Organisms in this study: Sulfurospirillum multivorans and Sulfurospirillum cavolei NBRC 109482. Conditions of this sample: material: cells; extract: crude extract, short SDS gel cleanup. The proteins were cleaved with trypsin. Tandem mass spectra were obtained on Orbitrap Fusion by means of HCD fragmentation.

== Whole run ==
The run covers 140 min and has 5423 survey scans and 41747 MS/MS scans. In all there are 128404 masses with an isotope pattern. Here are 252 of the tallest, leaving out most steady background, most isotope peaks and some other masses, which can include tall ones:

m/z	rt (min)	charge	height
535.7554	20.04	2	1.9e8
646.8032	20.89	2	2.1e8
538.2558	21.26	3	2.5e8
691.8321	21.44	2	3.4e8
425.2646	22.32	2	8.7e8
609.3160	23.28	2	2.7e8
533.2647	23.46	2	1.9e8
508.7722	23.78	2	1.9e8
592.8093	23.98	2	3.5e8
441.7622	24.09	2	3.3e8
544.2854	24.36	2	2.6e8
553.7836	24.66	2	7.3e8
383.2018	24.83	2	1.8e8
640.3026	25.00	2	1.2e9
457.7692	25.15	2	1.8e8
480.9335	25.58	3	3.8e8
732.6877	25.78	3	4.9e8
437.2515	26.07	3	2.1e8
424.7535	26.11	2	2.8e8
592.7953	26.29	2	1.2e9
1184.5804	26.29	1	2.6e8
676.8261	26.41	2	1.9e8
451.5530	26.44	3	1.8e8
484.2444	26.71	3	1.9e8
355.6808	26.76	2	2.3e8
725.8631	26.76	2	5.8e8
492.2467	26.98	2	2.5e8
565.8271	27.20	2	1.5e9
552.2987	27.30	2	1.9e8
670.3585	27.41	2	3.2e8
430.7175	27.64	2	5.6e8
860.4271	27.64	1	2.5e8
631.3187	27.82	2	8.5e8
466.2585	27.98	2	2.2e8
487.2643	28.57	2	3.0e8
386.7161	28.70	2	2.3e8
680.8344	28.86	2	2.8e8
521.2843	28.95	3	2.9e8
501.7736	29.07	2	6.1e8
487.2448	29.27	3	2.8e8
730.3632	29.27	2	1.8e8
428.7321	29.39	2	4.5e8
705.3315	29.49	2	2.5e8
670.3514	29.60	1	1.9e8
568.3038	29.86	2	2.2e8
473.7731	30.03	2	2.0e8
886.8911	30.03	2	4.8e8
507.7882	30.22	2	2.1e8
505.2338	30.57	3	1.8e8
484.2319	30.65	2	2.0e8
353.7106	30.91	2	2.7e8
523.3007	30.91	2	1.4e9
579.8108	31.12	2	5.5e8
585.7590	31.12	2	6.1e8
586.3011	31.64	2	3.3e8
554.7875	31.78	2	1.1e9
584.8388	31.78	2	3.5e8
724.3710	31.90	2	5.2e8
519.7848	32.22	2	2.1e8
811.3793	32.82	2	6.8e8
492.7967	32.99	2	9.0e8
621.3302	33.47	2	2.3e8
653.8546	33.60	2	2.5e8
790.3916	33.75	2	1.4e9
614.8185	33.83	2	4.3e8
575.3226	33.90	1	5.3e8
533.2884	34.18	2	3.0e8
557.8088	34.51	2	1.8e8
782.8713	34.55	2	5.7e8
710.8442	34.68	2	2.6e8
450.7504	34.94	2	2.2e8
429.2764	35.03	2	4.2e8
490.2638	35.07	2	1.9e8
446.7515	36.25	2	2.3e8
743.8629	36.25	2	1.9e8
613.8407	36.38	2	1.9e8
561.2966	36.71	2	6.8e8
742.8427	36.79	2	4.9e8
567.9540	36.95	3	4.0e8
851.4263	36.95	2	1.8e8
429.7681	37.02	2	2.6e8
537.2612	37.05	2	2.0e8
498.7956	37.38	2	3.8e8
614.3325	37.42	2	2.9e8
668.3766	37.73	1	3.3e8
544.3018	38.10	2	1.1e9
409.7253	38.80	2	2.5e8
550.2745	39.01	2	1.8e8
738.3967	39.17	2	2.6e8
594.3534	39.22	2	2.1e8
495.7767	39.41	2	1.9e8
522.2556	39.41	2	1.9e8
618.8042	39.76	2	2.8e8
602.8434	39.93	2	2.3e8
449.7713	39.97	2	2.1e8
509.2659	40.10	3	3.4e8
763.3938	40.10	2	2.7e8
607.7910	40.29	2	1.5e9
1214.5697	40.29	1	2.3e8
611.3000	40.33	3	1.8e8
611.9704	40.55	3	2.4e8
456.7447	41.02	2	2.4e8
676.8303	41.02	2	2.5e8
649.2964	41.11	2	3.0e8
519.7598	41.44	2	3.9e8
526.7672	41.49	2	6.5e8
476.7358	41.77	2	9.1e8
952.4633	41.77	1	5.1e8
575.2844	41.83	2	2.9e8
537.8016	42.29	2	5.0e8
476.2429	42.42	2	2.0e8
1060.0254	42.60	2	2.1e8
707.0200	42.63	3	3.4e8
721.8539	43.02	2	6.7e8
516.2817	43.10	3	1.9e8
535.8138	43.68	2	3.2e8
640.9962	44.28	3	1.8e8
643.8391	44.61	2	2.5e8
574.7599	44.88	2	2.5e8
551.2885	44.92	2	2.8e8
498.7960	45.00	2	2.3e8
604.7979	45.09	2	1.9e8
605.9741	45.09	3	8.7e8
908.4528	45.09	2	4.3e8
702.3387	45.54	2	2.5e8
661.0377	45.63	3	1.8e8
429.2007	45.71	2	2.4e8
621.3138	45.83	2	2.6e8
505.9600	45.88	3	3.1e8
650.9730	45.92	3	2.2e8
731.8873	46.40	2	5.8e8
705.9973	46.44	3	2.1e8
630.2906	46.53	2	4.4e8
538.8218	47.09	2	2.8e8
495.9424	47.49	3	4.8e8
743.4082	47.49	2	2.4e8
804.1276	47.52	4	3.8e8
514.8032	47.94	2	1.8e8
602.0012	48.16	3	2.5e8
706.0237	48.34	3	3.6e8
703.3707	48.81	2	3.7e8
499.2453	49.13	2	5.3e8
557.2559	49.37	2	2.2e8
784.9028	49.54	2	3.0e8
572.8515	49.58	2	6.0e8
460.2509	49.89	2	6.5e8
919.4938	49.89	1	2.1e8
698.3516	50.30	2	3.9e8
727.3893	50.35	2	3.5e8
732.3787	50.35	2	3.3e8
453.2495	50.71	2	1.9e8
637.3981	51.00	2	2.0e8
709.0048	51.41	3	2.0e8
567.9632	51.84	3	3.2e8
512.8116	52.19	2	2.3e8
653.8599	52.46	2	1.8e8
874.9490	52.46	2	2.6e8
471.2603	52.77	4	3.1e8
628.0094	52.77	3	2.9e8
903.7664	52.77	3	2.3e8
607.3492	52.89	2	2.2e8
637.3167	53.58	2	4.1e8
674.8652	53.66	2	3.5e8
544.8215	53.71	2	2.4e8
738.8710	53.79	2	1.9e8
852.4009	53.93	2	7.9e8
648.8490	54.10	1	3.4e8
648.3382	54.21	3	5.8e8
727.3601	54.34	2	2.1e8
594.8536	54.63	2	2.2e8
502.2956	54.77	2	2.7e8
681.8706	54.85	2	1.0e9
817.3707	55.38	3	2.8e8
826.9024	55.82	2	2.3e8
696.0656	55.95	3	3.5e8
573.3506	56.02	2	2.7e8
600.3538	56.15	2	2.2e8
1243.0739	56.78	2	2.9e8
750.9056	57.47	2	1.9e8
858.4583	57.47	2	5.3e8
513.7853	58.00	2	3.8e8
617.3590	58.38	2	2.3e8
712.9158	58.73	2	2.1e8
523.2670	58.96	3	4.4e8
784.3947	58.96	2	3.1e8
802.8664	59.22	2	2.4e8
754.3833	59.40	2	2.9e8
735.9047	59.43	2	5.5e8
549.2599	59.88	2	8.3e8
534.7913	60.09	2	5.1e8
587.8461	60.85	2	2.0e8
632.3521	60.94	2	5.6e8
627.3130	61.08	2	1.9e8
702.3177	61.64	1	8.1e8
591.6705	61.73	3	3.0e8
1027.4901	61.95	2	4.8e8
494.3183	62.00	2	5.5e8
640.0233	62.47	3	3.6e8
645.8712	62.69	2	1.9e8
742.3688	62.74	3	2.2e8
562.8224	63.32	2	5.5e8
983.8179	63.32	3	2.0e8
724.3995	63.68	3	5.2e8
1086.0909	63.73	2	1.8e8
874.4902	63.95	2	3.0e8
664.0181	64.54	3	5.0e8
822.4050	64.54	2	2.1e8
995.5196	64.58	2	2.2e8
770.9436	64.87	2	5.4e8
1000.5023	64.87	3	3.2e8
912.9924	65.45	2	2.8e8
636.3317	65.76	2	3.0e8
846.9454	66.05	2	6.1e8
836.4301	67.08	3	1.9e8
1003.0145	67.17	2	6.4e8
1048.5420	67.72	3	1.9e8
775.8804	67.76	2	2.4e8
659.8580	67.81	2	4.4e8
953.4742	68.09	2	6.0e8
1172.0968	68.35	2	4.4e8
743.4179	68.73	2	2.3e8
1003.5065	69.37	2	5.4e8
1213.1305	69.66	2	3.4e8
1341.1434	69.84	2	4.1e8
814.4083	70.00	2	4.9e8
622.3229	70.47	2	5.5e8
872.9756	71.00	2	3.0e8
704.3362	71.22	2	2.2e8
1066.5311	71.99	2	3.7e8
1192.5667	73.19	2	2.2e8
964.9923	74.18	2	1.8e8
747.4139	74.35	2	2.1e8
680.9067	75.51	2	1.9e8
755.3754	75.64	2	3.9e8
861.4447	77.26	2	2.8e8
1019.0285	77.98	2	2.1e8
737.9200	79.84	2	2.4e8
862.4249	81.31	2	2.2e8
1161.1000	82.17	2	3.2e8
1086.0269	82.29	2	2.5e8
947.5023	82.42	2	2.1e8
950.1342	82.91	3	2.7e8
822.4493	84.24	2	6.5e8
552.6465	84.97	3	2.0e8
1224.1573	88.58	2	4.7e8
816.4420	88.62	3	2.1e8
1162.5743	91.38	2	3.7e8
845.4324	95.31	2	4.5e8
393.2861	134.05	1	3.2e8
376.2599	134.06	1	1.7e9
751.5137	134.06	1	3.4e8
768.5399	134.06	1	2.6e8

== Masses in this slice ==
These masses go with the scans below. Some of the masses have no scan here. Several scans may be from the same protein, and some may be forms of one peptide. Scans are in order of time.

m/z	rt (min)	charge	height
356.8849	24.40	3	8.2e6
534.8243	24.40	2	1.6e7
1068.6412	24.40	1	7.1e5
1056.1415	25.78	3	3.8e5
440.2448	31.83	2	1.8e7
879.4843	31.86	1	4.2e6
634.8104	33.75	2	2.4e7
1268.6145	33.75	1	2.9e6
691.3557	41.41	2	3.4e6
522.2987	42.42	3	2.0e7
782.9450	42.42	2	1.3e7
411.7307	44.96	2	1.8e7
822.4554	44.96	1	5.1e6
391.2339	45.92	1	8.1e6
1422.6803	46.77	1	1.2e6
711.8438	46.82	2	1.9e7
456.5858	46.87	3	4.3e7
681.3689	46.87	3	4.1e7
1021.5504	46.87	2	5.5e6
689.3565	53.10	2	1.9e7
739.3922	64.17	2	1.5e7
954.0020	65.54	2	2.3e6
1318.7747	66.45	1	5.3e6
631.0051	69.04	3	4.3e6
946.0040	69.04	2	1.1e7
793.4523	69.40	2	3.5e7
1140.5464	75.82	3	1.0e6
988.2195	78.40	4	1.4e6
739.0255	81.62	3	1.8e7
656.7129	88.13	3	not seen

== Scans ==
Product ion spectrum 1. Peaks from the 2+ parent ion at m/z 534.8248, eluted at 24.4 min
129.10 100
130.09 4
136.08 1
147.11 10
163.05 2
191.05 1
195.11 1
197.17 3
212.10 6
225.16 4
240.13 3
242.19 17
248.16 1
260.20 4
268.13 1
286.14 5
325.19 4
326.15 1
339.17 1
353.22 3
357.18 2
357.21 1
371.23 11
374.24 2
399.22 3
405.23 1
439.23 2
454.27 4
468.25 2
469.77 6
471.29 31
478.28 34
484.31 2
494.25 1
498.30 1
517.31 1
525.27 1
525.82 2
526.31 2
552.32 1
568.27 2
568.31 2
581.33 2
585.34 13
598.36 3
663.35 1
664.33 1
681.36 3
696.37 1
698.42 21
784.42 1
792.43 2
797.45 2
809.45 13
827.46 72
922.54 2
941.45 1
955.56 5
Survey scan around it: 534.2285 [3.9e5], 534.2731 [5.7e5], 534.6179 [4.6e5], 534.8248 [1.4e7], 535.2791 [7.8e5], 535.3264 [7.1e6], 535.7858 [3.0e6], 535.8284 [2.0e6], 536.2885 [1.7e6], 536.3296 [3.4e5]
Explained peaks:
| m/z | ion |
|---|---|
| 147.11 | y1 +K |
| 260.20 | y2 +I |
| 374.24 | y3 +N |
| 471.29 | y4 +P |
| 585.34 | y5 +N |
| 698.42 | y6 +L |
| 827.46 | y7 +E |
| 955.56 | y8 +K |
| 478.28 | y8++ |
| 242.19 | b2 +LK |
| 371.23 | b3 +E |
| 484.31 | b4 +L |
| 598.36 | b5 +N |
| 809.45 | b7 +PN |
| 405.23 | b7++ |
| 922.54 | b8 +I |
| 129.10 | y1-H2O |
| 130.09 | y1-NH3 |
| 357.21 | y3-NH3 |
| 454.27 | y4-NH3 |
| 568.31 | y5-NH3 |
| 469.77 | y8-NH3++ |
| 225.16 | b2-NH3 |
| 353.22 | b3-H2O |
| 581.33 | b5-NH3 |
| 792.43 | b7-NH3 |
| 525.82 | precursor-H2O++ |
| 526.31 | precursor-NH3++ |
| 212.10 | int. NP |
| 325.19 | int. LNP |
| 326.15 | int. NPN |
| 339.17 | int. ELN-H2O |
| 357.18 | int. ELN |
| 439.23 | int. LNPN |
Putative peptide: LKELNPNIK (confidence 99%)
Source protein: Cysteine synthase (cysK, A0AA86E2W3)

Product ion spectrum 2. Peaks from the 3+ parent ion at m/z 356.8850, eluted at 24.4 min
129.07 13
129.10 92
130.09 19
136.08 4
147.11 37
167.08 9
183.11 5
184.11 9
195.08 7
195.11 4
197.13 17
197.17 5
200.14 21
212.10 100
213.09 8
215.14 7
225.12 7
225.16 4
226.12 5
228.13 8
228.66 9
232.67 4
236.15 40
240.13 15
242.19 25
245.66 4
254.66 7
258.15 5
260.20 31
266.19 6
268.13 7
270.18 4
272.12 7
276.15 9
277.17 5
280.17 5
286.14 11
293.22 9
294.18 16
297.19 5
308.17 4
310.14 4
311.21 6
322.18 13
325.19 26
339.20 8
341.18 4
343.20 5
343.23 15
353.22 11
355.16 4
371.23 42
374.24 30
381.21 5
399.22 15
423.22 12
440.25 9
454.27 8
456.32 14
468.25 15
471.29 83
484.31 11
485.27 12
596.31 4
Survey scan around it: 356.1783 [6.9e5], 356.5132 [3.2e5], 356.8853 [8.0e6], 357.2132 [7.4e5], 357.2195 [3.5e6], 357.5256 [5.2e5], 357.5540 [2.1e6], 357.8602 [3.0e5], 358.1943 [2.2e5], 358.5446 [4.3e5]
The same neutral mass as scan 1, in a different charge state and at about the same time. The peaks in common include scan 1's b2, b3, b4, y1, y2, y3 and y4.
Explained peaks:
| m/z | ion |
|---|---|
| 147.11 | y1 +K |
| 260.20 | y2 +I |
| 374.24 | y3 +N |
| 471.29 | y4 +P |
| 236.15 | y4++ |
| 242.19 | b2 +LK |
| 371.23 | b3 +E |
| 484.31 | b4 +L |
| 129.10 | y1-H2O |
| 130.09 | y1-NH3 |
| 454.27 | y4-NH3 |
| 225.16 | b2-NH3 |
| 353.22 | b3-H2O |
| 339.20 | b6-H2O++ |
| 343.23 | a3 |
| 456.32 | a4 |
| 325.19 | int. LNP |
| 485.27 | int. KELN |
Putative peptide: LKELNPNIK (confidence 99%)
Source protein: Cysteine synthase (cysK, A0AA86E2W3)

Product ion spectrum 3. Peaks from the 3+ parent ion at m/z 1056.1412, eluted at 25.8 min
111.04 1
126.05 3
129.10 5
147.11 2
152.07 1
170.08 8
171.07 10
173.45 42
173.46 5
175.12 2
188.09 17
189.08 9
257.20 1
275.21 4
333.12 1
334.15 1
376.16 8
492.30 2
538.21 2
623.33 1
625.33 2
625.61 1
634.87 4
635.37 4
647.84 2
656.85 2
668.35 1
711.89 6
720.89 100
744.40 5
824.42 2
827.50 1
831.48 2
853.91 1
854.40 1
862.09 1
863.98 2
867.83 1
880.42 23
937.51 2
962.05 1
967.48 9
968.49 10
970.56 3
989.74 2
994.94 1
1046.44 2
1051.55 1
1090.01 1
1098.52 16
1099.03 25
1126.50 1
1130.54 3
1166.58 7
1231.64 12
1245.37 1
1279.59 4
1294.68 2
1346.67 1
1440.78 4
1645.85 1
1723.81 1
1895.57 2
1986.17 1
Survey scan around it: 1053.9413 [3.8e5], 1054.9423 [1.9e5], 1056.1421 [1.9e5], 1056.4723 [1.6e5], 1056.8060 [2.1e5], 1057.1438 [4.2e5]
Explained peaks: none made
Putative peptide: not identified

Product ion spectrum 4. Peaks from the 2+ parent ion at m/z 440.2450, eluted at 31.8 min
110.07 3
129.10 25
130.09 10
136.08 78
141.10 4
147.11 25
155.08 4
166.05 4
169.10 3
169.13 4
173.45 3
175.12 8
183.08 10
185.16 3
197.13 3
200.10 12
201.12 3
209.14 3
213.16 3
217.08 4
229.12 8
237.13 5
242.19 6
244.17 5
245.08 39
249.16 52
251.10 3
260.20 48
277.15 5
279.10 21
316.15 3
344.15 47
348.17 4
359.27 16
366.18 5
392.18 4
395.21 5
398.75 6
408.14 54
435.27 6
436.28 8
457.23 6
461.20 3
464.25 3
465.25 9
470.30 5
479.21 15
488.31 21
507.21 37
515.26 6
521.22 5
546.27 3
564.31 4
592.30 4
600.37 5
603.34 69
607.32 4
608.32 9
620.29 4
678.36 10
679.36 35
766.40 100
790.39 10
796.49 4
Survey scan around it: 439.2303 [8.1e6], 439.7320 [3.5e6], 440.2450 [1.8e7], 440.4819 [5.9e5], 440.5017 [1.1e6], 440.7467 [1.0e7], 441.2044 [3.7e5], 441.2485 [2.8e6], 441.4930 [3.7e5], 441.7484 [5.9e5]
Explained peaks:
| m/z | ion |
|---|---|
| 147.11 | y1 +K |
| 260.20 | y2 +I |
| 359.27 | y3 +V |
| 488.31 | y4 +E |
| 603.34 | y5 +D |
| 766.40 | y6 +Y |
| 277.15 | b2 +IY |
| 392.18 | b3 +D |
| 521.22 | b4 +E |
| 620.29 | b5 +V |
| 129.10 | y1-H2O |
| 130.09 | y1-NH3 |
| 242.19 | y2-H2O |
| 470.30 | y4-H2O |
| 249.16 | a2 |
| 592.30 | a5 |
| 185.16 | int. VI-CO |
| 201.12 | int. EV-CO |
| 213.16 | int. VI |
| 217.08 | int. DE-CO |
| 229.12 | int. EV |
| 245.08 | int. DE |
| 251.10 | int. YD-CO |
| 279.10 | int. YD |
| 344.15 | int. DEV |
| 408.14 | int. YDE |
| 457.23 | int. DEVI |
| 507.21 | int. YDEV |
| 136.08 | imm Y |
Putative peptide: IYDEVIK (confidence 99%)
Source protein: Cysteine synthase (cysK, A0AA86E2W3)

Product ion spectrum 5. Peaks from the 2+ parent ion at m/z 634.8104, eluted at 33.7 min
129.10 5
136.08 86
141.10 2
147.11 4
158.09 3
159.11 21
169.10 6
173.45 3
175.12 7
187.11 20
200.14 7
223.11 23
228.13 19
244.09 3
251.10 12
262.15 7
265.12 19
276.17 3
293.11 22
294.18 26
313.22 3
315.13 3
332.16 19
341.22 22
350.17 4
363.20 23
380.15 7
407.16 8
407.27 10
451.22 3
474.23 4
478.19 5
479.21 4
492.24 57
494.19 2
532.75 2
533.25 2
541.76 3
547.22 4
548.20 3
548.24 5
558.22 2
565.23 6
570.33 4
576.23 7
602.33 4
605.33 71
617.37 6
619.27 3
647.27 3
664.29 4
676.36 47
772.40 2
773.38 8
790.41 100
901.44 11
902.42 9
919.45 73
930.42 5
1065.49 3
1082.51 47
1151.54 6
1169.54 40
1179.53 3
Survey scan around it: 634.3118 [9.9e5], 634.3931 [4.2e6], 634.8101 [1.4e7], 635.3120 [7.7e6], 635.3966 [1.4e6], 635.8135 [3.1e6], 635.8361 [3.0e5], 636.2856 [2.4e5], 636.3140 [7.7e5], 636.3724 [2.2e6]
Explained peaks:
| m/z | ion |
|---|---|
| 175.12 | y1 +R |
| 262.15 | y2 +S |
| 363.20 | y3 +T |
| 492.24 | y4 +E |
| 605.33 | y5 +I |
| 676.36 | y6 +A |
| 790.41 | y7 +N |
| 919.45 | y8 +E |
| 1082.51 | y9 +Y |
| 541.76 | y9++ |
| 1169.54 | y10 +S |
| 187.11 | b2 +VS |
| 350.17 | b3 +Y |
| 479.21 | b4 +E |
| 664.29 | b6 +NA |
| 158.09 | y1-NH3 |
| 474.23 | y4-H2O |
| 772.40 | y7-H2O |
| 773.38 | y7-NH3 |
| 901.44 | y8-H2O |
| 902.42 | y8-NH3 |
| 451.22 | y8-H2O++ |
| 1065.49 | y9-NH3 |
| 532.75 | y9-H2O++ |
| 533.25 | y9-NH3++ |
| 1151.54 | y10-H2O |
| 169.10 | b2-H2O |
| 332.16 | b3-H2O |
| 576.23 | b5-NH3 |
| 647.27 | b6-NH3 |
| 159.11 | a2 |
| 223.11 | int. SY-CO |
| 244.09 | int. EN |
| 251.10 | int. SY |
| 265.12 | int. YE-CO |
| 293.11 | int. YE |
| 315.13 | int. ENA |
| 380.15 | int. SYE |
| 407.16 | int. YEN |
| 478.19 | int. YENA |
| 494.19 | int. SYEN |
| 136.08 | imm Y |
Putative peptide: VSYENAIETSR (confidence 99%)
Source protein: Cysteine synthase (cysK, A0AA86E2W3)

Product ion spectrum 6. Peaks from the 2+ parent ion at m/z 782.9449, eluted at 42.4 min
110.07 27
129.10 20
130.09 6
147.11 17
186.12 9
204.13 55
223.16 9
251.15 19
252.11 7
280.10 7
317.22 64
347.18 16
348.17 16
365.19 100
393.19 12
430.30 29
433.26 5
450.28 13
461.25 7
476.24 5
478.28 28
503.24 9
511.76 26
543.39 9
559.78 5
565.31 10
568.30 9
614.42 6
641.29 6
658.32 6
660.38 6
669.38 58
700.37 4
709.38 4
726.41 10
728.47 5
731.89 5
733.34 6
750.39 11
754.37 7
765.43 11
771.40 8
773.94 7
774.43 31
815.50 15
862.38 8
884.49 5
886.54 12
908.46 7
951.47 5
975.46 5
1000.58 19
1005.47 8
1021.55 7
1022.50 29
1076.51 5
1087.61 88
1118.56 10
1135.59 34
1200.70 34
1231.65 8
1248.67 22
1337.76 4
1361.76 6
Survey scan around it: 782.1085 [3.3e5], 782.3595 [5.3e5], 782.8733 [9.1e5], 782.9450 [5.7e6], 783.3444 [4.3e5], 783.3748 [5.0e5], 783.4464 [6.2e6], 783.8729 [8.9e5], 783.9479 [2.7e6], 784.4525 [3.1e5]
Explained peaks:
| m/z | ion |
|---|---|
| 147.11 | y1 +K |
| 204.13 | y2 +G |
| 317.22 | y3 +L |
| 430.30 | y4 +I |
| 543.39 | y5 +L |
| 614.42 | y6 +A |
| 728.47 | y7 +N |
| 815.50 | y8 +S |
| 886.54 | y9 +A |
| 1000.58 | y10 +N |
| 1087.61 | y11 +S |
| 1200.70 | y12 +L |
| 1337.76 | y13 +H |
| 669.38 | y13++ |
| 726.41 | y14++ +N |
| 365.19 | b3 +LNH |
| 478.28 | b4 +L |
| 565.31 | b5 +S |
| 750.39 | b7 +NA |
| 951.47 | b9 +SN |
| 476.24 | b9++ |
| 1022.50 | b10 +A |
| 511.76 | b10++ |
| 1135.59 | b11 +L |
| 568.30 | b11++ |
| 1248.67 | b12 +I |
| 1361.76 | b13 +L |
| 129.10 | y1-H2O |
| 130.09 | y1-NH3 |
| 186.12 | y2-H2O |
| 660.38 | y13-H2O++ |
| 347.18 | b3-H2O |
| 348.17 | b3-NH3 |
| 461.25 | b4-NH3 |
| 1005.47 | b10-NH3 |
| 503.24 | b10-NH3++ |
| 1118.56 | b11-NH3 |
| 559.78 | b11-NH3++ |
| 1231.65 | b12-NH3 |
| 450.28 | a4 |
| 773.94 | precursor-H2O++ |
| 774.43 | precursor-NH3++ |
| 223.16 | int. HL-CO |
| 251.15 | int. HL |
| 252.11 | int. NH |
| 110.07 | imm H |
Putative peptide: LNHLSNASNALILGK (confidence 99%)
Source protein: Cysteine synthase (cysK, A0AA86E2W3)

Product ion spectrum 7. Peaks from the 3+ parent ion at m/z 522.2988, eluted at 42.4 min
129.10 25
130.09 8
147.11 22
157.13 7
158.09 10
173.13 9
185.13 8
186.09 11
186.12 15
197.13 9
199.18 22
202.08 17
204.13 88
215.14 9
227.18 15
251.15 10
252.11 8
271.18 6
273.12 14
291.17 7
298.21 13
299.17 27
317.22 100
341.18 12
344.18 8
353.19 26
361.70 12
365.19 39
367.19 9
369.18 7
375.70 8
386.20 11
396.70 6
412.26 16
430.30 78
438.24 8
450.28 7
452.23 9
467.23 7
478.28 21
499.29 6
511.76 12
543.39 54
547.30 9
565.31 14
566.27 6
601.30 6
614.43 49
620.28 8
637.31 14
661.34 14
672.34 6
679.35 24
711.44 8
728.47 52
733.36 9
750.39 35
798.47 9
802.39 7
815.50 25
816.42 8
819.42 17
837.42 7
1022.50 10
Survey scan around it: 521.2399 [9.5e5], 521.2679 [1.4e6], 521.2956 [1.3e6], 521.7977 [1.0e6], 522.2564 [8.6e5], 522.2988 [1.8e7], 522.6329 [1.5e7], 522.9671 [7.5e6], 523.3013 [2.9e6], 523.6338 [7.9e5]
Same neutral mass as scan 6, in a different charge state and at about the same time. Shared peaks include that scan's y1, y2, y3, y4, y5, y6, y7 and y8.
Explained peaks:
| m/z | ion |
|---|---|
| 147.11 | y1 +K |
| 204.13 | y2 +G |
| 317.22 | y3 +L |
| 430.30 | y4 +I |
| 543.39 | y5 +L |
| 614.43 | y6 +A |
| 728.47 | y7 +N |
| 815.50 | y8 +S |
| 365.19 | b3 +LNH |
| 478.28 | b4 +L |
| 565.31 | b5 +S |
| 679.35 | b6 +N |
| 750.39 | b7 +A |
| 375.70 | b7++ |
| 837.42 | b8 +S |
| 1022.50 | b10 +NA |
| 511.76 | b10++ |
| 129.10 | y1-H2O |
| 130.09 | y1-NH3 |
| 186.12 | y2-H2O |
| 711.44 | y7-NH3 |
| 798.47 | y8-NH3 |
| 547.30 | b5-H2O |
| 661.34 | b6-H2O |
| 733.36 | b7-NH3 |
| 367.19 | b7-NH3++ |
| 819.42 | b8-H2O |
| 467.23 | b9-H2O++ |
| 450.28 | a4 |
| 157.13 | int. AL-CO |
| 158.09 | int. NA-CO |
| 185.13 | int. AL |
| 186.09 | int. NA |
| 199.18 | int. LI-CO |
| 202.08 | int. SN |
| 227.18 | int. LI |
| 251.15 | int. HL |
| 252.11 | int. NH |
| 273.12 | int. SNA |
| 298.21 | int. ALI |
| 299.17 | int. NAL |
| 386.20 | int. LSNA |
| 412.26 | int. NALI |
| 452.23 | int. NHLS |
Putative peptide: LNHLSNASNALILGK (confidence 99%)
Source protein: Cysteine synthase (cysK, A0AA86E2W3)

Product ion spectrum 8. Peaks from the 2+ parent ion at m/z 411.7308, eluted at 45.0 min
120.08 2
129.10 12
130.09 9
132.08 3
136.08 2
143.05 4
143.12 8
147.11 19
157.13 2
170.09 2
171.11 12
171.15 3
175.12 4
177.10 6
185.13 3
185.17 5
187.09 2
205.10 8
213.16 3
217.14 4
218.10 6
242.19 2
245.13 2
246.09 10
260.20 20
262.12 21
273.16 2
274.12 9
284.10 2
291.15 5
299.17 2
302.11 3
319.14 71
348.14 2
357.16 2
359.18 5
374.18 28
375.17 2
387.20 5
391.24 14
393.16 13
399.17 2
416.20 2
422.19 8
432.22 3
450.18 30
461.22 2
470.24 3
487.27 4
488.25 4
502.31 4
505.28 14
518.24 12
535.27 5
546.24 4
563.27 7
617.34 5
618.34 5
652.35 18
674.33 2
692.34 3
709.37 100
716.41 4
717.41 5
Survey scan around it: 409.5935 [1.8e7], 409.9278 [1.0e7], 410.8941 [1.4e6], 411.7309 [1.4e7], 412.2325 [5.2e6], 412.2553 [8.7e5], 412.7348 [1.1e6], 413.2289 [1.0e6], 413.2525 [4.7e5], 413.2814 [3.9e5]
Explained peaks:
| m/z | ion |
|---|---|
| 147.11 | y1 +K |
| 260.20 | y2 +I |
| 391.24 | y3 +M |
| 505.28 | y4 +N |
| 652.35 | y5 +F |
| 709.37 | y6 +G |
| 171.11 | b2 +IG |
| 432.22 | b4 +FN |
| 563.27 | b5 +M |
| 129.10 | y1-H2O |
| 130.09 | y1-NH3 |
| 242.19 | y2-H2O |
| 487.27 | y4-H2O |
| 488.25 | y4-NH3 |
| 692.34 | y6-NH3 |
| 546.24 | b5-NH3 |
| 143.12 | a2 |
| 535.27 | a5 |
| 177.10 | int. GF-CO |
| 205.10 | int. GF |
| 217.14 | int. MI-CO |
| 218.10 | int. NM-CO |
| 245.13 | int. MI |
| 246.09 | int. NM |
| 262.12 | int. FN |
| 319.14 | int. GFN |
| 359.18 | int. NMI |
| 393.16 | int. FNM |
| 450.18 | int. GFNM |
| 120.08 | imm F |
Putative peptide: IGFNMIK (confidence 99%)
Source protein: Cysteine synthase (cysK, A0AA86E2W3)

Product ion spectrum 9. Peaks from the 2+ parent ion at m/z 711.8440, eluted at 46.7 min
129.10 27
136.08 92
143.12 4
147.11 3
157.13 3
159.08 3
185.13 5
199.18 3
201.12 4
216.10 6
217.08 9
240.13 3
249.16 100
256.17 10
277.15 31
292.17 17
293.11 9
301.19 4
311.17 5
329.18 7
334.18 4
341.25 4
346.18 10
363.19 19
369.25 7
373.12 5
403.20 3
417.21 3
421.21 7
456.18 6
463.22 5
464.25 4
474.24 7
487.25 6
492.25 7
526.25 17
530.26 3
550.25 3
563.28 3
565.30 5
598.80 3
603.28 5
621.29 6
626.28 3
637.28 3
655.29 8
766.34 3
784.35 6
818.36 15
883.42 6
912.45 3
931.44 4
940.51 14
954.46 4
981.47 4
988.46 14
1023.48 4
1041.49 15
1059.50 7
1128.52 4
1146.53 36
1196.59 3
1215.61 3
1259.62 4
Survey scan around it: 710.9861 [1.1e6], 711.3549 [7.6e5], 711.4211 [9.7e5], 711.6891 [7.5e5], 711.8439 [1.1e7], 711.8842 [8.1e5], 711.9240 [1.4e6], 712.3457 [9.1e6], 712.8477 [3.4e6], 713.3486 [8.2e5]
Explained peaks:
| m/z | ion |
|---|---|
| 363.19 | y3 +KES |
| 526.25 | y4 +Y |
| 655.29 | y5 +E |
| 818.36 | y6 +Y |
| 931.44 | y7 +L |
| 988.46 | y8 +G |
| 1059.50 | y9 +A |
| 530.26 | y9++ |
| 1146.53 | y10 +S |
| 1259.62 | y11 +L |
| 277.15 | b2 +YL |
| 492.25 | b5 +SAG |
| 217.08 | y2-H2O |
| 637.28 | y5-H2O |
| 1041.49 | y9-H2O |
| 1128.52 | y10-H2O |
| 346.18 | b3-H2O |
| 417.21 | b4-H2O |
| 474.24 | b5-H2O |
| 249.16 | a2 |
| 464.25 | a5 |
| 159.08 | int. SA |
| 201.12 | int. LS |
| 216.10 | int. SAG |
| 292.17 | int. YK |
| 293.11 | int. YE |
| 329.18 | int. LSAG |
| 334.18 | int. GLY |
| 403.20 | int. EYK-H2O |
| 421.21 | int. EYK |
| 456.18 | int. YEY |
| 463.22 | int. GLYE |
| 550.25 | int. EYKE |
| 136.08 | imm Y |
Putative peptide: YLSAGLYEYKES (confidence 99%)
Source protein: Cysteine synthase (cysK, A0AA86E2W3)
Probable co-eluting peptide: LAALLPDIKPDQK, 2+, precursor 711.42. Ions: y1 147.11, b2 185.13, b3 256.17, b4 369.25, y4 487.25, y8 940.51

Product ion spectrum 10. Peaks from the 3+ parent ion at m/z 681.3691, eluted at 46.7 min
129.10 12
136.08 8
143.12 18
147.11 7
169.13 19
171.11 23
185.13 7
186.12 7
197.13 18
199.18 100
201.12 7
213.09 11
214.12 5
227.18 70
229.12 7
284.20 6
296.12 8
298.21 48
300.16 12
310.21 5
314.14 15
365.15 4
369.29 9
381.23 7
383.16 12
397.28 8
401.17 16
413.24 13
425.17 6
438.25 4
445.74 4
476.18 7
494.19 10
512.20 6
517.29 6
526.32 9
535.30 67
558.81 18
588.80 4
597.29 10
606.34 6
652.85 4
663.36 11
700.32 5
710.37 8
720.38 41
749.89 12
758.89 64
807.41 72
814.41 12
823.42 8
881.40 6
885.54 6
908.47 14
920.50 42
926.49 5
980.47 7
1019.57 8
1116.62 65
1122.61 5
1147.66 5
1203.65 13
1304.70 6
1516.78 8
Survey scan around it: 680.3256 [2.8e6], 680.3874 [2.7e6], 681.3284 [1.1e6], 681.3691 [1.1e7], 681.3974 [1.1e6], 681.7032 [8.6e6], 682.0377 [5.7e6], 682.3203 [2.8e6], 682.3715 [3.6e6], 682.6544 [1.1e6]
Explained peaks:
| m/z | ion |
|---|---|
| 147.11 | y1 +K |
| 381.23 | y3 +PH |
| 438.25 | y4 +G |
| 535.30 | y5 +P |
| 606.34 | y6 +A |
| 663.36 | y7 +G |
| 720.38 | y8 +G |
| 807.41 | y9 +S |
| 920.50 | y10 +L |
| 1019.57 | y11 +V |
| 1116.62 | y12 +P |
| 558.81 | y12++ |
| 1203.65 | y13 +S |
| 1304.70 | y14 +T |
| 652.85 | y14++ |
| 710.37 | y15++ +D |
| 1516.78 | y16 +P |
| 758.89 | y16++ |
| 823.42 | y17++ +E |
| 908.47 | y19++ +AV |
| 227.18 | b2 +II |
| 298.21 | b3 +A |
| 397.28 | b4 +V |
| 526.32 | b5 +E |
| 926.49 | b9 |
| 1122.61 | b11 +PV |
| 129.10 | y1-H2O |
| 749.89 | y16-H2O++ |
| 814.41 | y17-H2O++ |
| 199.18 | a2 |
| 369.29 | a4 |
| 143.12 | int. AV-CO |
| 169.13 | int. PV-CO |
| 171.11 | int. AV |
| 185.13 | int. IA |
| 197.13 | int. PV |
| 201.12 | int. LS |
| 213.09 | int. PD |
| 229.12 | int. VE |
| 284.20 | int. IAV |
| 296.12 | int. PDT-H2O |
| 300.16 | int. AVE |
| 310.21 | int. PVL |
| 314.14 | int. PDT |
| 401.17 | int. PDTS |
| 413.24 | int. IAVE |
| 597.29 | int. PDTSPV |
Putative peptide: IIAVEPDTSPVLSGGAPGPHK (confidence 99%)
Source protein: Cysteine synthase (cysK, A0AA86E2W3)

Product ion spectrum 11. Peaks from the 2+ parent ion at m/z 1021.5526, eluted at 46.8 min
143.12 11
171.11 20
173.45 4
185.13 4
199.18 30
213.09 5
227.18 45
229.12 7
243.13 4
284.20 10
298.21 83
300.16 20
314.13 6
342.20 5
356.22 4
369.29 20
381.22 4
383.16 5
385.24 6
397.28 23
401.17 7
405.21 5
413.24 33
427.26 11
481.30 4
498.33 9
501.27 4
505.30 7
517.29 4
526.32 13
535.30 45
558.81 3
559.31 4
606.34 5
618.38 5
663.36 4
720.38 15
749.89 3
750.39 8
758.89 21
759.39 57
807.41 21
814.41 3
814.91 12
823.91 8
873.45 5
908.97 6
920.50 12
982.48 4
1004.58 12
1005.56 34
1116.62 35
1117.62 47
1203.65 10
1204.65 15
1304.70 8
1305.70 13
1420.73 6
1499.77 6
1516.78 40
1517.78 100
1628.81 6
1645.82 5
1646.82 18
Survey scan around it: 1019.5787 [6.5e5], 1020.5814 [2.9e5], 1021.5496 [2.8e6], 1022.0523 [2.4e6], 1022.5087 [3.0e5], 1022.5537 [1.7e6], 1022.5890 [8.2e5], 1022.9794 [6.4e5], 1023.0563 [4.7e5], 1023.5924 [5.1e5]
Same neutral mass as scan 10, at another charge and at about the same time. The peaks in common include scan 10's y9, y10, y12, y12++, y13, y14, y16 and y16++.
Explained peaks:
| m/z | ion |
|---|---|
| 381.22 | y3 +PHK |
| 535.30 | y5 +PG |
| 606.34 | y6 +A |
| 663.36 | y7 +G |
| 720.38 | y8 +G |
| 807.41 | y9 +S |
| 920.50 | y10 +L |
| 1116.62 | y12 +PV |
| 558.81 | y12++ |
| 1203.65 | y13 +S |
| 1304.70 | y14 +T |
| 1516.78 | y16 +PD |
| 758.89 | y16++ |
| 1645.82 | y17 +E |
| 227.18 | b2 +II |
| 298.21 | b3 +A |
| 397.28 | b4 +V |
| 526.32 | b5 +E |
| 749.89 | y16-H2O++ |
| 814.41 | y17-H2O++ |
| 199.18 | a2 |
| 369.29 | a4 |
| 498.33 | a5 |
| 143.12 | int. AV-CO |
| 171.11 | int. AV |
| 185.13 | int. IA |
| 213.09 | int. PD |
| 229.12 | int. VE |
| 284.20 | int. IAV |
| 300.16 | int. AVE |
| 314.13 | int. PDT |
| 401.17 | int. PDTS |
| 413.24 | int. IAVE |
| 559.31 | y12++ M+1 |
| 1117.62 | y12 M+1 |
| 1204.65 | y13 M+1 |
Putative peptide: IIAVEPDTSPVLSGGAPGPHK (confidence 99%)
Source protein: Cysteine synthase (cysK, A0AA86E2W3)

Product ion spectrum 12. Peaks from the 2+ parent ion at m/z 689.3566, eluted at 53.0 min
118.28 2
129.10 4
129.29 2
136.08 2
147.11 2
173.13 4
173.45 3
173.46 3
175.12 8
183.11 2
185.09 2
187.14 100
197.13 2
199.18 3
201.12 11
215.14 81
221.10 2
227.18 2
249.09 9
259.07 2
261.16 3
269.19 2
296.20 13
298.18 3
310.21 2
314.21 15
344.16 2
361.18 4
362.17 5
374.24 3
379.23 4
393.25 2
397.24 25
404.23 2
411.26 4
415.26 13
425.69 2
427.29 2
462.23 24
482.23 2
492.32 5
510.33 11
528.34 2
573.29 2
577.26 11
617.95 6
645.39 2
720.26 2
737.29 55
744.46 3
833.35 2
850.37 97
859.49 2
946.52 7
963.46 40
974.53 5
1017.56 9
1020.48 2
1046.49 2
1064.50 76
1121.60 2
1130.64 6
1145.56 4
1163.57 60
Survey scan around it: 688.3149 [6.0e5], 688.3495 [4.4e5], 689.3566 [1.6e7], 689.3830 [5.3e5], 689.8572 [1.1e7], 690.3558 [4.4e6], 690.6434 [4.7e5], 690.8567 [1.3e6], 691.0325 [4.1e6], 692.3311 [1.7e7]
Explained peaks:
| m/z | ion |
|---|---|
| 175.12 | y1 +R |
| 361.18 | y3 +GE |
| 462.23 | y4 +T |
| 577.26 | y5 +D |
| 737.29 | y6 +C[Carbamidomethyl] |
| 850.37 | y7 +L |
| 425.69 | y7++ |
| 963.46 | y8 +I |
| 482.23 | y8++ |
| 1064.50 | y9 +T |
| 1163.57 | y10 +V |
| 215.14 | b2 +TI |
| 314.21 | b3 +V |
| 415.26 | b4 +T |
| 528.34 | b5 +I |
| 720.26 | y6-NH3 |
| 833.35 | y7-NH3 |
| 1046.49 | y9-H2O |
| 1145.56 | y10-H2O |
| 573.29 | y10-H2O++ |
| 197.13 | b2-H2O |
| 296.20 | b3-H2O |
| 397.24 | b4-H2O |
| 510.33 | b5-H2O |
| 187.14 | a2 |
| 173.13 | int. VT-CO |
| 183.11 | int. VT-H2O |
| 199.18 | int. IL-CO |
| 201.12 | int. VT |
| 227.18 | int. IL |
| 427.29 | int. IVTI |
Putative peptide: TIVTILC[Carbamidomethyl]DTGER (confidence 99%)
Source protein: Cysteine synthase (cysK, A0AA86E2W3)

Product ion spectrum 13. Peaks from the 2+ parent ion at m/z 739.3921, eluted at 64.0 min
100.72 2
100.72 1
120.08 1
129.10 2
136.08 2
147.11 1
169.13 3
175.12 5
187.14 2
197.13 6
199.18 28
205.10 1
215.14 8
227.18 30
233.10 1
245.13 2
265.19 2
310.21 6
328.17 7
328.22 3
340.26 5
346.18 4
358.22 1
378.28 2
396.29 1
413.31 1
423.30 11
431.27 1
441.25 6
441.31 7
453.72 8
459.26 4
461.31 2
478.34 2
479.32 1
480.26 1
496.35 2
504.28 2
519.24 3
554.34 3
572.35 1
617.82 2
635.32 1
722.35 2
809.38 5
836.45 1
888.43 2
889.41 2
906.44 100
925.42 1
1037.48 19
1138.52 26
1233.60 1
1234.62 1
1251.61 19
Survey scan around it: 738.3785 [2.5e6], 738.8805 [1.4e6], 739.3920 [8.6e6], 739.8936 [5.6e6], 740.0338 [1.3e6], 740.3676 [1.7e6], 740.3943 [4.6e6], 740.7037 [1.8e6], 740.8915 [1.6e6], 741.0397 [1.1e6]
Explained peaks:
| m/z | ion |
|---|---|
| 175.12 | y1 +R |
| 504.28 | y4 +SLE |
| 635.32 | y5 +M |
| 722.35 | y6 +S |
| 809.38 | y7 +S |
| 906.44 | y8 +P |
| 453.72 | y8++ |
| 1037.48 | y9 +M |
| 519.24 | y9++ |
| 1138.52 | y10 +T |
| 1251.61 | y11 +L |
| 227.18 | b2 +LI |
| 340.26 | b3 +L |
| 441.31 | b4 +T |
| 572.35 | b5 +M |
| 888.43 | y8-H2O |
| 889.41 | y8-NH3 |
| 1233.60 | y11-H2O |
| 423.30 | b4-H2O |
| 554.34 | b5-H2O |
| 199.18 | a2 |
| 413.31 | a4 |
| 187.14 | int. LT-CO |
| 197.13 | int. LT-H2O |
| 205.10 | int. TM-CO |
| 215.14 | int. LT |
| 233.10 | int. TM |
| 310.21 | int. ILT-H2O |
| 328.17 | int. LTM-H2O |
| 328.22 | int. ILT |
| 346.18 | int. LTM |
| 459.26 | int. ILTM |
Putative peptide: LILTMPSSMSLER (confidence 99%)
Source protein: Cysteine synthase (cysK, A0AA86E2W3)

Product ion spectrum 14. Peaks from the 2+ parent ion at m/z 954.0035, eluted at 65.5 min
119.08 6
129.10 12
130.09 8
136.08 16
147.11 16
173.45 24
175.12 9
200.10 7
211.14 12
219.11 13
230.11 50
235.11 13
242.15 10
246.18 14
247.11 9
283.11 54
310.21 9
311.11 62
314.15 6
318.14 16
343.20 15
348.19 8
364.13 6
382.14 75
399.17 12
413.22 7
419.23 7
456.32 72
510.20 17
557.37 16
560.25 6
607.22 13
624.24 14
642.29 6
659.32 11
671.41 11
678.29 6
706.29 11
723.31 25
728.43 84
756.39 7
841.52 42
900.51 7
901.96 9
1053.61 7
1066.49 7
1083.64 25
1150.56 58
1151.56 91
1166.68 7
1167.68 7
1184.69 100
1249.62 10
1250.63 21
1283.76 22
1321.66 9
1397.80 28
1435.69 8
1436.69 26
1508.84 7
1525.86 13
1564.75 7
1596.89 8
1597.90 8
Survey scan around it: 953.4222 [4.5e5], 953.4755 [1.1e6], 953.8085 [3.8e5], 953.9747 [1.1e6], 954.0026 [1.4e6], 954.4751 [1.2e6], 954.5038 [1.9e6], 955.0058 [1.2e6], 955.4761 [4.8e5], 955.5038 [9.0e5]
Explained peaks:
| m/z | ion |
|---|---|
| 147.11 | y1 +K |
| 246.18 | y2 +V |
| 456.32 | y4 +PL |
| 557.37 | y5 +T |
| 671.41 | y6 +N |
| 728.43 | y7 +G |
| 841.52 | y8 +I |
| 1083.64 | y10 +EL |
| 1184.69 | y11 +T |
| 1283.76 | y12 +V |
| 1397.80 | y13 +N |
| 1525.86 | y14 +Q |
| 1596.89 | y15 +A |
| 311.11 | b2 +M[Oxidation]Y |
| 382.14 | b3 +A |
| 510.20 | b4 +Q |
| 624.24 | b5 +N |
| 723.31 | b6 +V |
| 1066.49 | b9 +TEL |
| 129.10 | y1-H2O |
| 130.09 | y1-NH3 |
| 1166.68 | y11-H2O |
| 1508.84 | y14-NH3 |
| 247.11 | b2-CH4SO |
| 318.14 | b3-CH4SO |
| 364.13 | b3-H2O |
| 560.25 | b5-CH4SO |
| 607.22 | b5-NH3 |
| 659.32 | b6-CH4SO |
| 706.29 | b6-NH3 |
| 283.11 | a2 |
| 200.10 | int. AQ |
| 211.14 | int. PL |
| 235.11 | int. YA |
| 310.21 | int. PLV |
| 314.15 | int. AQN |
| 413.22 | int. AQNV |
| 136.08 | imm Y |
| 1167.68 | y11-H2O M+1 |
| 1597.90 | y15 M+1 |
Putative peptide: M[Oxidation]YAQNVTELIGNTPLVK (confidence 99%)
Source protein: Cysteine synthase (cysK, A0AA86E2W3)
Probable co-eluting peptide: TQLQDAVPMTLEQEFR, 2+, precursor 953.47. Ions: y1 175.12, b2 230.11, b3 343.20, b7 756.39, y9 1150.56, y10 1249.62, y12 1435.69

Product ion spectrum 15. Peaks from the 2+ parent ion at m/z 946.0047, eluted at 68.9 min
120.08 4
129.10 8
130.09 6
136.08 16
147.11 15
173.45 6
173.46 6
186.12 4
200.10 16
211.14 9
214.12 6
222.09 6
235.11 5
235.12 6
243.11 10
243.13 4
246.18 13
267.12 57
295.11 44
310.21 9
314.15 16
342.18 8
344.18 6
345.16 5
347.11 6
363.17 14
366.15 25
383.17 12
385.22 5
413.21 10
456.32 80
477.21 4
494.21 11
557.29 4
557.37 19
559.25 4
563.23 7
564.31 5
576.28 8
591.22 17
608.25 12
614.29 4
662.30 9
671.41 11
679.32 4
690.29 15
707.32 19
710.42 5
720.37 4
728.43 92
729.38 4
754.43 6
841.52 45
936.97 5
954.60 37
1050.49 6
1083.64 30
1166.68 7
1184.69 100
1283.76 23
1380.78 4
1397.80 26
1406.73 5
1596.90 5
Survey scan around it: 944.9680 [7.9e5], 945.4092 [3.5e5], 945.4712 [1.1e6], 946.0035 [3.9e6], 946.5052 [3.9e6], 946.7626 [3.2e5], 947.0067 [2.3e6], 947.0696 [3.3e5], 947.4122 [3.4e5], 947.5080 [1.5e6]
Against scan 14, this peptide measures about 16.00 Da lighter. Shared peaks include scan 14's y6, y7, y8, y10, y11, y12, y13 and y15. Moved by the same mass: scan 14's b2 to 295.11, b3 to 366.15, b4 to 494.21, b5 to 608.25, b6 to 707.32.
Explained peaks:
| m/z | ion |
|---|---|
| 147.11 | y1 +K |
| 246.18 | y2 +V |
| 456.32 | y4 +PL |
| 557.37 | y5 +T |
| 671.41 | y6 +N |
| 728.43 | y7 +G |
| 841.52 | y8 +I |
| 954.60 | y9 +L |
| 1083.64 | y10 +E |
| 1184.69 | y11 +T |
| 1283.76 | y12 +V |
| 1397.80 | y13 +N |
| 1596.90 | y15 +AQ |
| 295.11 | b2 +MY |
| 366.15 | b3 +A |
| 494.21 | b4 +Q |
| 608.25 | b5 +N |
| 707.32 | b6 +V |
| 1050.49 | b9 +TEL |
| 129.10 | y1-H2O |
| 130.09 | y1-NH3 |
| 710.42 | y7-H2O |
| 1166.68 | y11-H2O |
| 1380.78 | y13-NH3 |
| 754.43 | y14-H2O++ |
| 591.22 | b5-NH3 |
| 690.29 | b6-NH3 |
| 267.12 | a2 |
| 679.32 | a6 |
| 186.12 | int. NV-CO |
| 200.10 | int. AQ |
| 211.14 | int. PL |
| 214.12 | int. NV |
| 235.11 | int. YA |
| 243.11 | int. QN |
| 243.13 | int. EL |
| 310.21 | int. PLV |
| 314.15 | int. AQN |
| 342.18 | int. QNV |
| 344.18 | int. TEL |
| 363.17 | int. YAQ |
| 413.21 | int. AQNV |
| 477.21 | int. YAQN |
| 136.08 | imm Y |
Putative peptide: MYAQNVTELIGNTPLVK (confidence 99%)
Source protein: Cysteine synthase (cysK, A0AA86E2W3)

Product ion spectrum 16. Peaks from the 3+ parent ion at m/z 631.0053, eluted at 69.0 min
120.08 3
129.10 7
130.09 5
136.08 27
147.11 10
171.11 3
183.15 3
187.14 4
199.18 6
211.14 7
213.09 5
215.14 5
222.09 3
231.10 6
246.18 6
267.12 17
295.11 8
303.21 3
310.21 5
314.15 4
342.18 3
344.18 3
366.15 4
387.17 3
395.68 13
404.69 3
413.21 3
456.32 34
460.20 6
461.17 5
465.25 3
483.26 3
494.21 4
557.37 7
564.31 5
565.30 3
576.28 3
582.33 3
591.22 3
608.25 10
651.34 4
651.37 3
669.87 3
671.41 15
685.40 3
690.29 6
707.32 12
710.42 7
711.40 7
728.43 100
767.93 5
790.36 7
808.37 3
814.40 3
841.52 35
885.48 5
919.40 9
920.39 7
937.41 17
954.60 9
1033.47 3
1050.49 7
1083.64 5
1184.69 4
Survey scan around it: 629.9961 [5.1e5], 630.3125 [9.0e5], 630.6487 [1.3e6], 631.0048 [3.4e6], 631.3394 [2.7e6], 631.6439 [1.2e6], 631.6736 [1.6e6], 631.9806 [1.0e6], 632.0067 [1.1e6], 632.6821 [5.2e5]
The same neutral mass as scan 15, in a different charge state and at about the same time. Recurring here: that scan's y4, y5, y6, y7, y8, y9, y10 and y11.
Explained peaks:
| m/z | ion |
|---|---|
| 147.11 | y1 +K |
| 246.18 | y2 +V |
| 456.32 | y4 +PL |
| 557.37 | y5 +T |
| 671.41 | y6 +N |
| 728.43 | y7 +G |
| 841.52 | y8 +I |
| 954.60 | y9 +L |
| 1083.64 | y10 +E |
| 1184.69 | y11 +T |
| 295.11 | b2 +MY |
| 366.15 | b3 +A |
| 494.21 | b4 +Q |
| 608.25 | b5 +N |
| 707.32 | b6 +V |
| 808.37 | b7 +T |
| 937.41 | b8 +E |
| 1050.49 | b9 +L |
| 129.10 | y1-H2O |
| 130.09 | y1-NH3 |
| 710.42 | y7-H2O |
| 711.40 | y7-NH3 |
| 591.22 | b5-NH3 |
| 690.29 | b6-NH3 |
| 790.36 | b7-H2O |
| 919.40 | b8-H2O |
| 920.39 | b8-NH3 |
| 1033.47 | b9-NH3 |
| 267.12 | a2 |
| 171.11 | int. IG |
| 183.15 | int. PL-CO |
| 211.14 | int. PL |
| 213.09 | int. TE-H2O |
| 231.10 | int. TE |
| 310.21 | int. PLV |
| 314.15 | int. AQN |
| 342.18 | int. QNV |
| 344.18 | int. TEL |
| 413.21 | int. AQNV |
| 136.08 | imm Y |
Putative peptide: MYAQNVTELIGNTPLVK (confidence 99%)
Source protein: Cysteine synthase (cysK, A0AA86E2W3)

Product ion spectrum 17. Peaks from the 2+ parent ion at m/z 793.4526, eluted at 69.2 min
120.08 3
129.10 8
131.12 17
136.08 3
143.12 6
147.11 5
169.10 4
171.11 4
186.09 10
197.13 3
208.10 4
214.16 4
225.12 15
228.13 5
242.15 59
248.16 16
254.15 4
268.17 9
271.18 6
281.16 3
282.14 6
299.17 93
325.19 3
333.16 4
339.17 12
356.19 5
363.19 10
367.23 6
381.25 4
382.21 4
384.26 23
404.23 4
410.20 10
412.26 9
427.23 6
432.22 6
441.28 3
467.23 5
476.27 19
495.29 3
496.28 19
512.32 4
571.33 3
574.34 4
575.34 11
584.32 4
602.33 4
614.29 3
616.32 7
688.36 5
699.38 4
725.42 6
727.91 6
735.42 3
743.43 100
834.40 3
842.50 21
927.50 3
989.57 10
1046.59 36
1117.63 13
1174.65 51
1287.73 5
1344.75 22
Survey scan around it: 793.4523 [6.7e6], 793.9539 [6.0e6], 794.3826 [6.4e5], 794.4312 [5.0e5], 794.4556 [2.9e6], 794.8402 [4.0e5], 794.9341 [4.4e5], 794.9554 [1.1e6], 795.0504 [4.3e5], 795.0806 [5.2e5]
Explained peaks:
| m/z | ion |
|---|---|
| 147.11 | y1 +K |
| 248.16 | y2 +T |
| 363.19 | y3 +D |
| 476.27 | y4 +L |
| 575.34 | y5 +V |
| 743.43 | y7 +PA |
| 842.50 | y8 +V |
| 989.57 | y9 +F |
| 1046.59 | y10 +G |
| 1117.63 | y11 +A |
| 1174.65 | y12 +G |
| 1287.73 | y13 +I |
| 1344.75 | y14 +G |
| 242.15 | b2 +IQ |
| 299.17 | b3 +G |
| 412.26 | b4 +I |
| 129.10 | y1-H2O |
| 725.42 | y7-H2O |
| 727.91 | y15-H2O++ |
| 225.12 | b2-NH3 |
| 281.16 | b3-H2O |
| 282.14 | b3-NH3 |
| 214.16 | a2 |
| 271.18 | a3 |
| 384.26 | a4 |
| 143.12 | int. GI-CO |
| 169.10 | int. PA |
| 171.11 | int. GI |
| 186.09 | int. QG |
| 197.13 | int. VP |
| 228.13 | int. GIG |
| 268.17 | int. VPA |
| 333.16 | int. GAGF |
| 356.19 | int. QGIG |
| 367.23 | int. VPAV |
| 381.25 | int. PAVL |
| 496.28 | int. PAVLD |
| 120.08 | imm F |
Putative peptide: IQGIGAGFVPAVLDTK (confidence 99%)
Source protein: Cysteine synthase (cysK, A0AA86E2W3)

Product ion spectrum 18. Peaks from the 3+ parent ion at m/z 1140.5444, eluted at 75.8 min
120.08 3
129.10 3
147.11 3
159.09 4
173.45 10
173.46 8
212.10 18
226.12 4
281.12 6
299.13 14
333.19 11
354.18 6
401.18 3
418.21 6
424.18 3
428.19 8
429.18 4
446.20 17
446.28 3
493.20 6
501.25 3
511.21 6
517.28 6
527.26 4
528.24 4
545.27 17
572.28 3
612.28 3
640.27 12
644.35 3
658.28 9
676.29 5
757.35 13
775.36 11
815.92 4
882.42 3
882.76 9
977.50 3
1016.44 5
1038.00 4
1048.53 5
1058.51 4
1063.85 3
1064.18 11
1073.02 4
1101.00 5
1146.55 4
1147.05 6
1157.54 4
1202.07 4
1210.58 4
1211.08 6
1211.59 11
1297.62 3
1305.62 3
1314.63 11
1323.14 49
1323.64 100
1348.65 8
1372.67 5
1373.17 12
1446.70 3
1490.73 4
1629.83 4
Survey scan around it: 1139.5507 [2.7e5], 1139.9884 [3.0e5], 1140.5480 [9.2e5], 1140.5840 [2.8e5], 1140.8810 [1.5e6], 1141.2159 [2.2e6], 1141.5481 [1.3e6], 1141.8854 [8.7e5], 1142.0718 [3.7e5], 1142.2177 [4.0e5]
Explained peaks:
| m/z | ion |
|---|---|
| 147.11 | y1 +K |
| 333.19 | y2 +W |
| 446.28 | y3 +I |
| 977.50 | y8 |
| 1048.53 | y9 +A |
| 1211.59 | y10 +Y |
| 1348.65 | y11 +H |
| 1629.83 | y14 +PAI |
| 1073.02 | y19++ |
| 1146.55 | y20++ +F |
| 1210.58 | y21++ +Q |
| 1372.67 | y24++ +VPQ |
| 1063.85 | y28+++ |
| 676.29 | b6 |
| 775.36 | b7 +V |
| 129.10 | y1-H2O |
| 1202.07 | y21-NH3++ |
| 424.18 | b4-H2O |
| 511.21 | b5-H2O |
| 658.28 | b6-H2O |
| 757.35 | b7-H2O |
| 281.12 | int. PNS-H2O |
| 299.13 | int. PNS |
| 354.18 | int. PQQ |
| 446.20 | int. PNSF |
| 501.25 | int. PQQF |
| 545.27 | int. PNSFV |
| 572.28 | int. PQQFA |
| 120.08 | imm F |
| 159.09 | imm W |
| 1064.18 | y28+++ M+1 |
| 1147.05 | y20++ M+1 |
| 1211.08 | y21++ M+1 |
| 1373.17 | y24++ M+1 |
Putative peptide: ETPNSFVPQQFANESNPAIHYATTAEEIWK (confidence 90%)
Source protein: Cysteine synthase (cysK, A0AA86E2W3)

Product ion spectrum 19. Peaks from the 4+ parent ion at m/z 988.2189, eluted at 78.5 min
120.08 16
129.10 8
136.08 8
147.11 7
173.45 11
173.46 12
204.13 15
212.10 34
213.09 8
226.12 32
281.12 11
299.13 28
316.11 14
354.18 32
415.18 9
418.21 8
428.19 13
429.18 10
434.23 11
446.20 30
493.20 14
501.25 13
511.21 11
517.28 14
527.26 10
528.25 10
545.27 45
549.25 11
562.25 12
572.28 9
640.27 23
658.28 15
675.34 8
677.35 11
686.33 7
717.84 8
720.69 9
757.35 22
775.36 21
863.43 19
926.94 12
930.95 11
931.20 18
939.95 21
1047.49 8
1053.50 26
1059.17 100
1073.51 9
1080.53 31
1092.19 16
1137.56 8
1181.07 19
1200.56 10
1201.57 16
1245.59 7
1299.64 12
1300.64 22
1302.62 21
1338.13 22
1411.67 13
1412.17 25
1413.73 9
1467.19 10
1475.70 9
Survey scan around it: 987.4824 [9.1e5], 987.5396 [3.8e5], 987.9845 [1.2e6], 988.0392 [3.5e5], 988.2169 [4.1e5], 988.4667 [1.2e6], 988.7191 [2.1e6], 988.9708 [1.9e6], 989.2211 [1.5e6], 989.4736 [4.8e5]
Against scan 18, this peptide measures about 530.24 Da heavier. Recurring here: that scan's b7 and y1. Shifted by that mass, divided by the ion's charge: that scan's y2 to 863.43 (y7 here), y19++ to 1338.13 (y24++ here), y20++ to 1411.67 (y25++ here), y21++ to 1475.70 (y26++ here).
Explained peaks:
| m/z | ion |
|---|---|
| 147.11 | y1 +K |
| 204.13 | y2 +G |
| 434.23 | y4 +TE |
| 549.25 | y5 +D |
| 677.35 | y6 +K |
| 863.43 | y7 +W |
| 939.95 | y16++ |
| 1080.53 | y19++ +PAI |
| 720.69 | y19+++ |
| 1137.56 | y20++ +N |
| 1181.07 | y21++ +S |
| 1245.59 | y22++ +E |
| 1302.62 | y23++ +N |
| 1338.13 | y24++ +A |
| 1411.67 | y25++ +F |
| 1475.70 | y26++ +Q |
| 1059.17 | y28+++ +PQ |
| 1092.19 | y29+++ +V |
| 775.36 | b7 |
| 129.10 | y1-H2O |
| 930.95 | y16-H2O++ |
| 1467.19 | y26-NH3++ |
| 213.09 | b2-H2O |
| 511.21 | b5-H2O |
| 658.28 | b6-H2O |
| 757.35 | b7-H2O |
| 212.10 | int. PN |
| 226.12 | int. PQ |
| 281.12 | int. PNS-H2O |
| 299.13 | int. PNS |
| 354.18 | int. PQQ |
| 446.20 | int. PNSF |
| 501.25 | int. PQQF |
| 545.27 | int. PNSFV |
| 572.28 | int. PQQFA |
| 686.33 | int. PQQFAN |
| 120.08 | imm F |
| 136.08 | imm Y |
| 1412.17 | y25++ M+1 |
Putative peptide: ETPNSFVPQQFANESNPAIHYATTAEEIWKDTEGK (confidence 99%)
Source protein: Cysteine synthase (cysK, A0AA86E2W3)
Probable co-eluting peptide: AEDVFIVQNNTGATFGYK, 2+, precursor 987.48. Ions: b3 316.11, b4 415.18, b5 562.25, b6 675.34, y11 1200.56, y12 1299.64

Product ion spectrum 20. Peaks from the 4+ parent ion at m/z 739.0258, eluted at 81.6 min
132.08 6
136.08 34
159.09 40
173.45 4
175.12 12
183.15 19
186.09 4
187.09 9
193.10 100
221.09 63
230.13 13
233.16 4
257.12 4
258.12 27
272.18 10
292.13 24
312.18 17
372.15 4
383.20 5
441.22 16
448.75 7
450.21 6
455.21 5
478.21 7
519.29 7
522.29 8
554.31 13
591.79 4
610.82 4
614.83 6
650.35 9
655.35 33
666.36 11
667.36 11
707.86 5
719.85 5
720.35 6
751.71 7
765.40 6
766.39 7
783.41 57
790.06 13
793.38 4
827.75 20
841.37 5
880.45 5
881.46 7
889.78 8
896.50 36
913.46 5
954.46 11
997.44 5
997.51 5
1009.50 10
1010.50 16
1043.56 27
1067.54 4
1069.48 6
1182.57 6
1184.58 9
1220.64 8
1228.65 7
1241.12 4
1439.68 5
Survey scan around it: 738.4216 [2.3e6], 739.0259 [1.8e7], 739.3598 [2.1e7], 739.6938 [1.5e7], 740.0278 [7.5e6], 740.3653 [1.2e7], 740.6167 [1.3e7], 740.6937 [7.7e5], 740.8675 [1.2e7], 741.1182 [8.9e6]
Explained peaks: none made
Putative peptide: no peptide assigned

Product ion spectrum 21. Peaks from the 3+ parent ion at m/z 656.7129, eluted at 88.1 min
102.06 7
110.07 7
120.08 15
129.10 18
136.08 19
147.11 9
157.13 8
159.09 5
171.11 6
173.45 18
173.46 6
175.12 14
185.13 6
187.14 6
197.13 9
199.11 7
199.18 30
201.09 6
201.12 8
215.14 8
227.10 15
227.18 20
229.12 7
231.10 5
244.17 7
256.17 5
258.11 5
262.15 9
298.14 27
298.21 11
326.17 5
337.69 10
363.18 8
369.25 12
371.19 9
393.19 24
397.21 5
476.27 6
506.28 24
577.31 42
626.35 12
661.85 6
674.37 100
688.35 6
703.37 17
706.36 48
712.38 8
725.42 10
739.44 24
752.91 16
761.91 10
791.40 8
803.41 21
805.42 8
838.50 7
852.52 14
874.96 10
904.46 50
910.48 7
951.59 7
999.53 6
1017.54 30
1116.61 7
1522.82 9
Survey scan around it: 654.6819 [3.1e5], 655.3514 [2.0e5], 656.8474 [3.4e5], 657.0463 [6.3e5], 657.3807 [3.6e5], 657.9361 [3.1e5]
Explained peaks:
| m/z | ion |
|---|---|
| 175.12 | y1 +R |
| 363.18 | y3 +GM |
| 476.27 | y4 +L |
| 577.31 | y5 +T |
| 674.37 | y6 +P |
| 337.69 | y6++ |
| 803.41 | y7 +E |
| 904.46 | y8 +T |
| 1017.54 | y9 +L |
| 1116.61 | y10 +V |
| 227.18 | b2 +LL |
| 298.21 | b3 +A |
| 369.25 | b4 +A |
| 739.44 | b8 |
| 852.52 | b9 +L |
| 951.59 | b10 +V |
| 999.53 | y9-H2O |
| 199.18 | a2 |
| 157.13 | int. LA-CO |
| 171.11 | int. LG |
| 185.13 | int. LA |
| 199.11 | int. PT |
| 201.09 | int. AE |
| 227.10 | int. EP |
| 231.10 | int. TE |
| 256.17 | int. LAA |
| 258.11 | int. GAE |
| 371.19 | int. LGAE |
| 102.06 | imm E |
Putative peptide: LLAALGAELVLTEPTLGMR (confidence 99%)
Source protein: Cysteine synthase (cysK, A0AA86E2W3)
Probable co-eluting peptide: LTNVFFHINHVTVPEAVEAIMSR, 4+, precursor 656.85. Ions: b2 215.14, y2 262.15, y3 393.19, y4 506.28, y6 706.36, y7 805.42, b13 1522.82

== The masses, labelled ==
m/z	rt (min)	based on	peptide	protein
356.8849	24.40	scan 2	LKELNPNIK	cysK
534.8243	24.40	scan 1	LKELNPNIK	cysK
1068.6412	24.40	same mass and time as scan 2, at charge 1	LKELNPNIK	cysK
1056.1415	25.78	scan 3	unknown	-
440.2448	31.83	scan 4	IYDEVIK	cysK
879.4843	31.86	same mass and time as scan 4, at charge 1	IYDEVIK	cysK
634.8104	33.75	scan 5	VSYENAIETSR	cysK
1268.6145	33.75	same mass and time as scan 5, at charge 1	VSYENAIETSR	cysK
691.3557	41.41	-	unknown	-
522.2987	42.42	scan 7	LNHLSNASNALILGK	cysK
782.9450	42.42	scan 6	LNHLSNASNALILGK	cysK
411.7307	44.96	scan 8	IGFNMIK	cysK
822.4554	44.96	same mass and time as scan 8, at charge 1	IGFNMIK	cysK
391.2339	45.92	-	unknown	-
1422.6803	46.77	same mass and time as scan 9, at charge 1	YLSAGLYEYKES	cysK
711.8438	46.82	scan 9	YLSAGLYEYKES	cysK
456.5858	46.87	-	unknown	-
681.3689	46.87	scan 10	IIAVEPDTSPVLSGGAPGPHK	cysK
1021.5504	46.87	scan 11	IIAVEPDTSPVLSGGAPGPHK	cysK
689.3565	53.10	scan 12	TIVTILC[Carbamidomethyl]DTGER	cysK
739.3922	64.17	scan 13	LILTMPSSMSLER	cysK
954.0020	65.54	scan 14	M[Oxidation]YAQNVTELIGNTPLVK	cysK
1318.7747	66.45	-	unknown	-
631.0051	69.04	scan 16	MYAQNVTELIGNTPLVK	cysK
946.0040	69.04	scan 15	MYAQNVTELIGNTPLVK	cysK
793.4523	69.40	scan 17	IQGIGAGFVPAVLDTK	cysK
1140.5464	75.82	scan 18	ETPNSFVPQQFANESNPAIHYATTAEEIWK	cysK
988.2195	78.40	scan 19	ETPNSFVPQQFANESNPAIHYATTAEEIWKDTEGK	cysK
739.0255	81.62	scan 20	unknown	-
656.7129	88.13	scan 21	LLAALGAELVLTEPTLGMR	cysK

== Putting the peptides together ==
- Scans 1, 2, 4, 5, 6, 7, 8, 9, 10, 11, 12, 13, 14, 15, 16, 17, 18, 19 and 21: 14 peptides of Cysteine synthase (cysK, A0AA86E2W3). These scans cover residues 1-32, 46-52, 89-101, 104-122, 134-168, 189-252 and 286-309 of its 309 residues.